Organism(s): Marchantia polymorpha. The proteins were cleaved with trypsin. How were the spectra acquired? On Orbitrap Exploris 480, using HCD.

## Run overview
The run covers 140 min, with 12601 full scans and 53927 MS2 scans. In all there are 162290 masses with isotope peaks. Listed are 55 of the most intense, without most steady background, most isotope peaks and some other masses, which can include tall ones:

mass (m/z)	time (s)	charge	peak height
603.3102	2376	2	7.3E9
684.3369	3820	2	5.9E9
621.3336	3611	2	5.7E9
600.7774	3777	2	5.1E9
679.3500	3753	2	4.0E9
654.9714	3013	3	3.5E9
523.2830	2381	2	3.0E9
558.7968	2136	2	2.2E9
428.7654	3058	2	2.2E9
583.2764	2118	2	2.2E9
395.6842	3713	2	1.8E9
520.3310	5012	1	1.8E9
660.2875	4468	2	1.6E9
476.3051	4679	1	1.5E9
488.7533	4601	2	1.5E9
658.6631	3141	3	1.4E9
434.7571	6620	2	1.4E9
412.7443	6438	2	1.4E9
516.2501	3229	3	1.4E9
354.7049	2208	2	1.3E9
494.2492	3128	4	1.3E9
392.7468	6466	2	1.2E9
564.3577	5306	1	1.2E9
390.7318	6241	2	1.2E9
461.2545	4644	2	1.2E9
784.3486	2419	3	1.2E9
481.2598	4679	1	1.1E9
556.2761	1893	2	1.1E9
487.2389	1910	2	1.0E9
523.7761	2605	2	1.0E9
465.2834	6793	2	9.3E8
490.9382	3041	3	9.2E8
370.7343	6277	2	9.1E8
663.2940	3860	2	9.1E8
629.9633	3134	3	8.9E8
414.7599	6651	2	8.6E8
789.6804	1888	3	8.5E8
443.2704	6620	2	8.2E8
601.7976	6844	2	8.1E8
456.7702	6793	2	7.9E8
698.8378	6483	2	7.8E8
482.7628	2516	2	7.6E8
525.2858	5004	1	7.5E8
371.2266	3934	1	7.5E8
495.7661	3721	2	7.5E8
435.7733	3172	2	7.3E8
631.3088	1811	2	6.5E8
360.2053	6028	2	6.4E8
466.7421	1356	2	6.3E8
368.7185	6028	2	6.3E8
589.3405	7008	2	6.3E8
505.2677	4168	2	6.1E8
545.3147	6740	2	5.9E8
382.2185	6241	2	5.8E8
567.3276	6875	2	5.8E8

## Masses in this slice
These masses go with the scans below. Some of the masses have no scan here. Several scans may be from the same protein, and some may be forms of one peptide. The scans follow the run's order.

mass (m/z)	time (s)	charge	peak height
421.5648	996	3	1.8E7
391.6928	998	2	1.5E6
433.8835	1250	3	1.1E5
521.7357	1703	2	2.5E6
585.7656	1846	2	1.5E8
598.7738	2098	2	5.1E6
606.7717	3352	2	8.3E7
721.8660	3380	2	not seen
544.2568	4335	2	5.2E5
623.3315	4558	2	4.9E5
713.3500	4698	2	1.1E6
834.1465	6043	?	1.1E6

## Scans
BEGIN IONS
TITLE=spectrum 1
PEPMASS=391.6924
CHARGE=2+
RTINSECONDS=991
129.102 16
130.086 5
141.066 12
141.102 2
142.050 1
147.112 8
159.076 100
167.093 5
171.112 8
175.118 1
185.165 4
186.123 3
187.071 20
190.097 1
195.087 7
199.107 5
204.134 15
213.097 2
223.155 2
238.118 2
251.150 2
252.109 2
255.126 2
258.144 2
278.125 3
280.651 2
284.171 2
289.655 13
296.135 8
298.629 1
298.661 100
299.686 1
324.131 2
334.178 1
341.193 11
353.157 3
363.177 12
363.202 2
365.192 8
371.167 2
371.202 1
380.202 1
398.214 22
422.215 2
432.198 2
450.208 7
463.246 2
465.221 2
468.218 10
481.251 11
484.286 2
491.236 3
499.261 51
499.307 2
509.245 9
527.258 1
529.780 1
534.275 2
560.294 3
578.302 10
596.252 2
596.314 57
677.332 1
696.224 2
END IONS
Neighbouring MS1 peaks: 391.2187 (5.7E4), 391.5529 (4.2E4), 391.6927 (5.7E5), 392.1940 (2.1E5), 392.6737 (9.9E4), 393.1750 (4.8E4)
Matched peaks:
ion	m/z
a2	159.076
y6++	298.661
y6	596.314
y5	499.261
y4	398.214
b2	187.071
y1-H2O	129.102
y2	204.134
y6-H2O++	289.655
y5-H2O	481.251
y3	341.193
y6-H2O	578.302
y1	147.112
internal TGH	296.135
internal PT-CO	171.112
internal GH	195.087
internal PTGHG	450.208
internal PT	199.107
y1-NH3	130.086
internal GH-CO	167.093
internal TGH-H2O	278.125
y2-H2O	186.123
internal TGHG	353.157
internal GHG	252.109
y7++	334.178
y4-H2O	380.202
Assignment: DAPTGHGK, probability 0.99
Source protein: CASP-like protein (AXG93_3786s1070, A0A176VZH5)

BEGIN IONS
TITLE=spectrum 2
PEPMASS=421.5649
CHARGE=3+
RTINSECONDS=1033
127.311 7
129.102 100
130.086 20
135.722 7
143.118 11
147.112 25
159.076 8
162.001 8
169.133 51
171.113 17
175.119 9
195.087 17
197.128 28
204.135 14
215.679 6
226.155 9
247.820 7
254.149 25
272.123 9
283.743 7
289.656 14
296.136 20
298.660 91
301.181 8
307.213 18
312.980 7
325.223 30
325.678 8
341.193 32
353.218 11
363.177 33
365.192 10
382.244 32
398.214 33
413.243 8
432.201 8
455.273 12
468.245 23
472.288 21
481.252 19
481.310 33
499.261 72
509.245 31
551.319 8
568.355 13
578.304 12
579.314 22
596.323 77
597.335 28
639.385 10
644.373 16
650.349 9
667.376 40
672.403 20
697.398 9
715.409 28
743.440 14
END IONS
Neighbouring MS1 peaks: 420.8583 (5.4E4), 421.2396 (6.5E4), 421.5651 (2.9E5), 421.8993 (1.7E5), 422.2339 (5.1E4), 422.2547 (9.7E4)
Against scan 1, this peptide measures about 480.30 Da heavier. The two peak together, so the shorter may have broken off the longer in the ion source. The peaks in common include that scan's y1, y2, y3, y4, y5 and y6++. Shifted by that mass: that scan's b2 to 667.376 (b7 here).
Matched peaks:
ion	m/z
y1-H2O	129.102
y6++	298.660
y5	499.261
internal PV-CO	169.133
b7	667.376
b5	481.310
y4	398.214
b4	382.244
y3	341.193
b3	325.223
internal PV	197.128
internal PVG	254.149
y1	147.112
internal PVGVD	468.245
b6-NH3	579.314
internal TGH	296.136
y1-NH3	130.086
y5-H2O	481.252
b3-H2O	307.213
internal GH	195.087
y6-H2O++	289.656
y2	204.135
y6-H2O	578.304
internal PVGV	353.218
a7	639.385
b7-NH3	650.349
b2	226.155
internal GVD	272.123
b7-NH3++	325.678
internal TG	159.076
Assignment: KPVGVDAPTGHGK, probability 0.99
Source protein: CASP-like protein (AXG93_3786s1070, A0A176VZH5)

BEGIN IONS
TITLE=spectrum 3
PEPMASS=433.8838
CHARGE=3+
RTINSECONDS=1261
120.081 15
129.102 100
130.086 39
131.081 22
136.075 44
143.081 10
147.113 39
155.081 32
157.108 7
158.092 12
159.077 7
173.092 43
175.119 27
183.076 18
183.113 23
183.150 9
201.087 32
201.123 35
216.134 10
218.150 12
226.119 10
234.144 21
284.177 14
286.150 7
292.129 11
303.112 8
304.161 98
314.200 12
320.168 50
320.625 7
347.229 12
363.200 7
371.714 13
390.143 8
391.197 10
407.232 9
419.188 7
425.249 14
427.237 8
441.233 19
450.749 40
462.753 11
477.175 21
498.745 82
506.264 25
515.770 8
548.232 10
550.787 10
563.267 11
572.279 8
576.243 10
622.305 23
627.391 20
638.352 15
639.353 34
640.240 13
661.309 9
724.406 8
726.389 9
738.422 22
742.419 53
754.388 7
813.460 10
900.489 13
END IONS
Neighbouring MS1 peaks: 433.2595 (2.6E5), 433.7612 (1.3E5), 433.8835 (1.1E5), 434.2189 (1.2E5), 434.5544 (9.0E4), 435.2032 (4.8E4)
Matched peaks:
ion	m/z
y2	304.161
b9++	498.745
b6++	320.168
y1	175.119
b6-NH3	622.305
b4++	234.144
b8++	441.233
y1-NH3	158.092
b10++	563.267
y4	548.232
y5	661.309
y10++	572.279
b2++	157.108
y3	419.188
y2-H2O	286.150
Assignment: RRPGGDLEDER, probability 0.99
Source protein: SPRY domain-containing protein (AXG93_1112s1270, A0A176WAG5)

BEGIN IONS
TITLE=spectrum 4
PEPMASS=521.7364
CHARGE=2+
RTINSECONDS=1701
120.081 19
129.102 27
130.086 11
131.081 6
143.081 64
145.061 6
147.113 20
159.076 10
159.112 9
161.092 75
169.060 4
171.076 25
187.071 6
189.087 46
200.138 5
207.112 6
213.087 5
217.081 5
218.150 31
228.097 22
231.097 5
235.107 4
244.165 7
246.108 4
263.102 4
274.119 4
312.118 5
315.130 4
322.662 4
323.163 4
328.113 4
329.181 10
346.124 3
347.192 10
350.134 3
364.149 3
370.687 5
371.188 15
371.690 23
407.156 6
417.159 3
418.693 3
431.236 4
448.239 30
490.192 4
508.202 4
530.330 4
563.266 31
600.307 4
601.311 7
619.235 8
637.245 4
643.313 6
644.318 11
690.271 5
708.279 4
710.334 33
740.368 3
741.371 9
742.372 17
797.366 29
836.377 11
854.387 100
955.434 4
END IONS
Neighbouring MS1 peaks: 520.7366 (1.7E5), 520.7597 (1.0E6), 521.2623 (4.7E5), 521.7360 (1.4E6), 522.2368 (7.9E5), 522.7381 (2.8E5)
Matched peaks:
ion	m/z
y8	854.387
a2	161.092
b2	189.087
y6	710.334
y5	563.266
y2	218.150
y4	448.239
y7	797.366
y1-H2O	129.102
b2-H2O	171.076
b3-H2O	228.097
y1	147.113
imm. F	120.081
y8-H2O	836.377
y1-NH3	130.086
internal TG	159.076
y3	347.192
y3-H2O	329.181
internal GSFD	407.156
internal GS	145.061
internal TG-CO	131.081
internal SF-CO	207.112
internal DT	217.081
internal TE	231.097
y2-H2O	200.138
internal TE-H2O	213.087
b3	246.108
y9	955.434
internal FD	263.102
internal DTE-H2O	328.113
b4-H2O	315.130
internal SF	235.107
internal FDT	364.149
internal DTEA	417.159
internal SFD	350.134
internal DTE	346.124
y8-H2O++	418.693
Assignment: STGSFDTEAK, probability 0.99
Source protein: CASP-like protein (AXG93_3786s1070, A0A176VZH5)

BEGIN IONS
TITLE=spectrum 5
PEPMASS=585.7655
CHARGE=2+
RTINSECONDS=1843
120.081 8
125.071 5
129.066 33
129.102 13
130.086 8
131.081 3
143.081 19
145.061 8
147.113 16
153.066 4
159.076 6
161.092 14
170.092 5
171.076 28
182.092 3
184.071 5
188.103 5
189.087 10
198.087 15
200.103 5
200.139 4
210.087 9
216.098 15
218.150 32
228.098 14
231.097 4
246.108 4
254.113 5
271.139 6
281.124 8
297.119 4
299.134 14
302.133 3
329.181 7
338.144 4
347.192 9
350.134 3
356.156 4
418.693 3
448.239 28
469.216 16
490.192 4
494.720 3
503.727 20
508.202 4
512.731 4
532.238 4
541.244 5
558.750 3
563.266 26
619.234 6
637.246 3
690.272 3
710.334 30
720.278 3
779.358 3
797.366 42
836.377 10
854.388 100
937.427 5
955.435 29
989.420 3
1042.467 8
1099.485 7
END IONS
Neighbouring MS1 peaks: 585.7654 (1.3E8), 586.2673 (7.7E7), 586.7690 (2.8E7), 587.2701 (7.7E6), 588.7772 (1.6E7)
Relative to scan 4, this peptide measures about 128.06 Da heavier. Shared peaks include scan 4's y2, y3, y4, y5, y6, y7, y8 and y9.
Matched peaks:
ion	m/z
y8	854.388
y7	797.366
b2	129.066
y2	218.150
y6	710.334
y9	955.435
internal ST-H2O	171.076
y4	448.239
y5	563.266
y9-H2O++	469.216
y1	147.113
b3	216.098
b3-H2O	198.087
internal ST-CO	161.092
b4-H2O	299.134
internal GST-H2O	228.098
y1-H2O	129.102
internal ST	189.087
y8-H2O	836.377
y3	347.192
internal GS	145.061
y10	1042.467
y1-NH3	130.086
imm. F	120.081
y11	1099.485
y3-H2O	329.181
internal TG	159.076
y9-H2O	937.427
a3	188.103
y11-H2O++	541.244
y10-H2O++	512.731
y2-H2O	200.139
internal GST	246.108
internal TE	231.097
b5-H2O	356.156
internal TG-CO	131.081
y7-H2O	779.358
internal TEA	302.133
internal SFD	350.134
y8-H2O++	418.693
Assignment: AGSTGSFDTEAK, probability 0.99
Source protein: CASP-like protein (AXG93_3786s1070, A0A176VZH5)

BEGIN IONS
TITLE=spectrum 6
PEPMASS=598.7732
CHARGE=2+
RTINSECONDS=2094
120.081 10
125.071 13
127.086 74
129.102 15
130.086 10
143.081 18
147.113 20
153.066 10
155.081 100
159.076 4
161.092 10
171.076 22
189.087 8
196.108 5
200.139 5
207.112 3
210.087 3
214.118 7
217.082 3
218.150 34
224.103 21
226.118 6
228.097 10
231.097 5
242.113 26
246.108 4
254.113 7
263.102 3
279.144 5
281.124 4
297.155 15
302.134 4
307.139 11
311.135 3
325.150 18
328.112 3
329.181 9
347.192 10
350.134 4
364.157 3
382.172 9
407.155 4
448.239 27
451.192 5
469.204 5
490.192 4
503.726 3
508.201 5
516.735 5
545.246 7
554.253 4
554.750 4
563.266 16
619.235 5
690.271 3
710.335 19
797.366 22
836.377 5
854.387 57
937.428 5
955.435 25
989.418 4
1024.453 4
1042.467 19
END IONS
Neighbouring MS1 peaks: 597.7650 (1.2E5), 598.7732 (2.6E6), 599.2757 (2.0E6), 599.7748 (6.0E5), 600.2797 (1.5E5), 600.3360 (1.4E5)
Compared with scan 5, this peptide measures about 26.02 Da heavier. Shared peaks include scan 5's y3, y4, y5, y6, y7, y8, y9 and y10. Shifted by that mass: scan 5's b2 to 155.081, b3 to 242.113.
Matched peaks:
ion	m/z
b2	155.081
a2	127.086
y8	854.387
y2	218.150
y4	448.239
b3	242.113
y9	955.435
y7	797.366
internal ST-H2O	171.076
b3-H2O	224.103
y1	147.113
y10	1042.467
y6	710.335
b4-H2O	325.150
y5	563.266
y1-H2O	129.102
imm. F	120.081
y3	347.192
internal ST-CO	161.092
internal GST-H2O	228.097
y1-NH3	130.086
b5-H2O	382.172
y3-H2O	329.181
internal ST	189.087
a3	214.118
internal TE	231.097
b6-H2O	469.204
y9-H2O	937.428
y8-H2O	836.377
y2-H2O	200.139
internal GSFD	407.155
internal GST	246.108
internal TG	159.076
y10-H2O	1024.453
internal SFD	350.134
internal TEA	302.134
internal FD	263.102
internal DT	217.082
Assignment: [Delta:H(2)C(2)]-AGSTGSFDTEAK, probability 0.85
Source protein: CASP-like protein (AXG93_3786s1070, A0A176VZH5)

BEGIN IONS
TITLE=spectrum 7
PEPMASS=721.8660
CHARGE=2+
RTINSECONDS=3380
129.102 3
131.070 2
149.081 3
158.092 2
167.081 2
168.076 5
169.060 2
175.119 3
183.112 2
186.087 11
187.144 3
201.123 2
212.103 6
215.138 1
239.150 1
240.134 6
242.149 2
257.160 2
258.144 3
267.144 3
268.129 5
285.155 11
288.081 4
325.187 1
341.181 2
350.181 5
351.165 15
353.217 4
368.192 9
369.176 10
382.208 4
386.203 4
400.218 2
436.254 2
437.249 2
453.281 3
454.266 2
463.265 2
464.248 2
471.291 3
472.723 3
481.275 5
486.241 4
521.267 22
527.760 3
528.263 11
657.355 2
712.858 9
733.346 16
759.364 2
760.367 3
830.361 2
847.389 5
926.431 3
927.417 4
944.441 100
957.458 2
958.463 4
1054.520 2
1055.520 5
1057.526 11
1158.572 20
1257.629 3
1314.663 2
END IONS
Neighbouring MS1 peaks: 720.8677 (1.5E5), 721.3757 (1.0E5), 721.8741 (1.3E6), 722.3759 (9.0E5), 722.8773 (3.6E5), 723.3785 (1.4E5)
Matched peaks:
ion	m/z
y9	944.441
y5	521.267
y11	1158.572
y7	733.346
b2	186.087
b3	285.155
y10	1057.526
b4-NH3	369.176
p-H2O++	712.858
b4-H2O	368.192
internal PN	212.103
internal GVT-H2O	240.134
b3-NH3	268.129
y8	847.389
b2-H2O	168.076
b5-H2O	481.275
b4	386.203
y9-NH3	927.417
y1	175.119
internal GVT	258.144
y9++	472.723
b3-H2O	267.144
y9-H2O	926.431
internal TL-CO	187.144
y4	464.248
internal VT	201.123
a3	257.160
y13	1314.663
a2	158.092
internal VT-H2O	183.112
b2-NH3	169.060
y8-NH3	830.361
internal TL	215.138
internal LPN	325.187
Assignment: QGVTLPNPDGTSTR, probability 0.99
Source protein: CASP-like protein (AXG93_3786s1070, A0A176VZH5)

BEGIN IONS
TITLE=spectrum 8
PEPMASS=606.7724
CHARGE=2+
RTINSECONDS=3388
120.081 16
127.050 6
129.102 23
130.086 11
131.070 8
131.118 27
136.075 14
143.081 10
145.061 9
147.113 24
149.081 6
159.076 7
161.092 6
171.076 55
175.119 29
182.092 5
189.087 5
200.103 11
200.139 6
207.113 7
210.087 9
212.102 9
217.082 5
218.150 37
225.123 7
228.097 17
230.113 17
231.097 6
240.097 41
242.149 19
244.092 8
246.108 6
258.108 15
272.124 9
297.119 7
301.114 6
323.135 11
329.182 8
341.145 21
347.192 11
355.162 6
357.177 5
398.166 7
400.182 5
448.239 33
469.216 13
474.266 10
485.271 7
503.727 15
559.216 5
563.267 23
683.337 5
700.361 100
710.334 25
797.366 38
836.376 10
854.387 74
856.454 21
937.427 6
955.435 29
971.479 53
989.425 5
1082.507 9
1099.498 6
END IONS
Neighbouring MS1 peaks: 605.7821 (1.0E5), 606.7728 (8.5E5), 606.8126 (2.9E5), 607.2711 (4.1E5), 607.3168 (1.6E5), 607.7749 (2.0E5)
Compared with scan 5, this peptide measures about 42.01 Da heavier. Recurring here: scan 5's y3, y4, y5, y6, y7, y8, y9 and y11. Moved by the same mass: that scan's b2 to 171.076, b3 to 258.108.
Matched peaks:
ion	m/z
y8	854.387
b2	171.076
b3-H2O	240.097
y7	797.366
y2	218.150
y4	448.239
y9	955.435
y6	710.334
y1	147.113
y1-H2O	129.102
y5	563.267
b4-H2O	341.145
a3	230.113
internal GST-H2O	228.097
imm. F	120.081
b3	258.108
y9-H2O++	469.216
y3	347.192
y1-NH3	130.086
y8-H2O	836.376
a2	143.081
internal GS	145.061
y3-H2O	329.182
b5-H2O	398.166
internal TG	159.076
y9-H2O	937.427
y11	1099.498
internal GS-H2O	127.050
internal TE	231.097
internal GST	246.108
internal ST-CO	161.092
y2-H2O	200.139
internal ST	189.087
internal DT	217.082
Assignment: [Acetyl]-AGSTGSFDTEAK, probability 0.99
Source protein: CASP-like protein (AXG93_3786s1070, A0A176VZH5)

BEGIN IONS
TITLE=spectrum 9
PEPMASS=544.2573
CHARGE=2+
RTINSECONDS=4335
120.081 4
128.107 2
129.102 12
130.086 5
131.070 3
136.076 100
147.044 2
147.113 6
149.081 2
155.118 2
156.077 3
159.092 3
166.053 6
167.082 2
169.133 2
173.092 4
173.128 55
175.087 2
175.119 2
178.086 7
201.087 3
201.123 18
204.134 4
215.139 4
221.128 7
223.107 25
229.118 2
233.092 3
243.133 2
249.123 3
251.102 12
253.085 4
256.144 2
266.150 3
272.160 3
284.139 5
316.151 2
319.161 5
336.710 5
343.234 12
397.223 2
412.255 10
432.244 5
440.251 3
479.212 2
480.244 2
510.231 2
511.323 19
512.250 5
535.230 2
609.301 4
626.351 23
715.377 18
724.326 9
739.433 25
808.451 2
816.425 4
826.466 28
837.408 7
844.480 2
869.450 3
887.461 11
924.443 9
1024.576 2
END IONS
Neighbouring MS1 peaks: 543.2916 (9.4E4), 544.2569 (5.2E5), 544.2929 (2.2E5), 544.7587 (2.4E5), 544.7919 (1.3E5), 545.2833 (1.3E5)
Matched peaks:
ion	m/z
imm. Y	136.076
internal SI-CO	173.128
y8-H3PO4	826.466
a2	223.107
y7-H3PO4	739.433
y6-H3PO4	626.351
y5-H3PO4	511.323
internal SI	201.123
b2	251.102
y1-H2O	129.102
y3	343.234
y4-H3PO4	412.255
y6	724.326
y8	924.443
y7	837.408
y1	147.113
y1-NH3	130.086
y5	609.301
b2-H2O	233.092
internal SID	316.151
y4	510.231
internal ID	229.118
b4	479.212
Assignment: YSIDVS[Phospho]PVK, probability 0.99
Source protein: RNA helicase (AXG93_731s1040, A0A176VQJ0)

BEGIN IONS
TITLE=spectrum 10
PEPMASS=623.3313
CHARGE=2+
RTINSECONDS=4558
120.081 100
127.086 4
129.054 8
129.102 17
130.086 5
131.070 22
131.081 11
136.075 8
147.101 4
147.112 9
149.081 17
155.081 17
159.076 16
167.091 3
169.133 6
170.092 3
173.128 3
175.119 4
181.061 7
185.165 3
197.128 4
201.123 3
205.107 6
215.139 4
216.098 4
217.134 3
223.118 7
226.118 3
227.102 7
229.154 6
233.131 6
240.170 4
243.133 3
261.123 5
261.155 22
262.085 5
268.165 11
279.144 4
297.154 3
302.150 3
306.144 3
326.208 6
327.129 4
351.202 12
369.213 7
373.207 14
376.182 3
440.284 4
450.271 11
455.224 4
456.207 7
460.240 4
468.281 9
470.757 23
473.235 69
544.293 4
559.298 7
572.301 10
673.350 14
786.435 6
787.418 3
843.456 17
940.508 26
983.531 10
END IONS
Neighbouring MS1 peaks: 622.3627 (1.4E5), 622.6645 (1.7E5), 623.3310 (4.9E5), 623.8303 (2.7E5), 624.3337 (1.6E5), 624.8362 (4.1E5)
Matched peaks:
ion	m/z
imm. F	120.081
y4	473.235
y9	940.508
y9++	470.757
y2	261.155
internal PG	155.081
y1-H2O	129.102
y8	843.456
b2	159.076
y6	673.350
a2	131.081
internal PGL	268.165
y5	572.301
y1	147.112
internal PGLTV	468.281
y4-NH3	456.207
internal PGLT	369.213
internal VP-CO	169.133
y7	786.435
y1-NH3	130.086
y4-H2O	455.224
internal PG-CO	127.086
internal LT	215.139
y10++	544.293
internal PDN	327.129
internal VP	197.128
y3	376.182
internal TV	201.123
internal FPG	302.150
b3	306.144
internal TV-CO	173.128
Assignment: SAFPGLTVPDNK, probability 0.90
Source protein: RNA helicase (AXG93_731s1040, A0A176VQJ0)

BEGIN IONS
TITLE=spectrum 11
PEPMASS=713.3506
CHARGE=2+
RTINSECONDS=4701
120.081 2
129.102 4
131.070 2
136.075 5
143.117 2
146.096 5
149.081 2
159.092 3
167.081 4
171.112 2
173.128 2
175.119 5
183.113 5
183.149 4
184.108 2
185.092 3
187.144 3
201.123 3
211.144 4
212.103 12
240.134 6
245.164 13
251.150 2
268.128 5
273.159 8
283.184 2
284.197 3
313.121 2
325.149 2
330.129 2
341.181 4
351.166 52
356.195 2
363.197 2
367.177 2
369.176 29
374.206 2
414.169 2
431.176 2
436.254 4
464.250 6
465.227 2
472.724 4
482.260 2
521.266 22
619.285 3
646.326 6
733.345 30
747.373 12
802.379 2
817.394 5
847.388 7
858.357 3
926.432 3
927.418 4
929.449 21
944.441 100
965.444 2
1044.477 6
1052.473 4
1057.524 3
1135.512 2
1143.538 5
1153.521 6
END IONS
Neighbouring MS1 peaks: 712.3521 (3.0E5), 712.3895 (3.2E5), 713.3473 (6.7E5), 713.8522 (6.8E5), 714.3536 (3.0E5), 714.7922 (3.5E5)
Against scan 7, this peptide measures about 17.03 Da lighter. Recurring here: that scan's y1, y4, y5, y7, y8, y9, y9++ and y10. Moved by the same mass: scan 7's b3 to 268.128, b4 to 369.176.
Matched peaks:
ion	m/z
y9	944.441
b4-H2O	351.166
y7	733.345
b4	369.176
y5	521.266
internal PN	212.103
y8	847.388
a3	240.134
y4	464.250
y1	175.119
b3	268.128
internal VT-H2O	183.113
a4	341.181
y9-NH3	927.418
y9++	472.724
internal LP	211.144
internal LP-CO	183.149
internal VT	201.123
y9-H2O	926.432
y10	1057.524
internal PN-CO	184.108
y3	363.197
b5	482.260
internal VT-CO	173.128
y7++	367.177
Assignment: [Gln->pyro-Glu]-QGVTLPNPDGTSTR, probability 0.99
Source protein: CASP-like protein (AXG93_3786s1070, A0A176VZH5)

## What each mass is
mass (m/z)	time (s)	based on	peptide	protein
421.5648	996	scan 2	KPVGVDAPTGHGK	CASP-like protein (A0A176VZH5)
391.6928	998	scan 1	DAPTGHGK	CASP-like protein (A0A176VZH5)
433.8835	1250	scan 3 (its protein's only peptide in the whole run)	RRPGGDLEDER	SPRY domain-containing protein (A0A176WAG5) (rests on one peptide)
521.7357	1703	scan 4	STGSFDTEAK	CASP-like protein (A0A176VZH5)
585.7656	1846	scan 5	AGSTGSFDTEAK	CASP-like protein (A0A176VZH5)
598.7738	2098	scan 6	[Delta:H(2)C(2)]-AGSTGSFDTEAK	CASP-like protein (A0A176VZH5)
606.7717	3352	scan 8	[Acetyl]-AGSTGSFDTEAK	CASP-like protein (A0A176VZH5)
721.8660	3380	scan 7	QGVTLPNPDGTSTR	CASP-like protein (A0A176VZH5)
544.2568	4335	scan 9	YSIDVS[Phospho]PVK	RNA helicase (A0A176VQJ0)
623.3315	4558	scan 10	SAFPGLTVPDNK	RNA helicase (A0A176VQJ0)
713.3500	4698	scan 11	[Gln->pyro-Glu]-QGVTLPNPDGTSTR	CASP-like protein (A0A176VZH5)
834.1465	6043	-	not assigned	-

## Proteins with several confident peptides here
- Scans 1, 2, 4, 5, 6, 7, 8 and 11: 5 peptides of CASP-like protein (AXG93_3786s1070, A0A176VZH5). These scans cover residues 195-219 and 245-258 of its 383 residues.
- Scans 9 and 10: 2 peptides of RNA helicase (AXG93_731s1040, A0A176VQJ0). These scans cover residues 95-106 and 519-527 of its 1281 residues.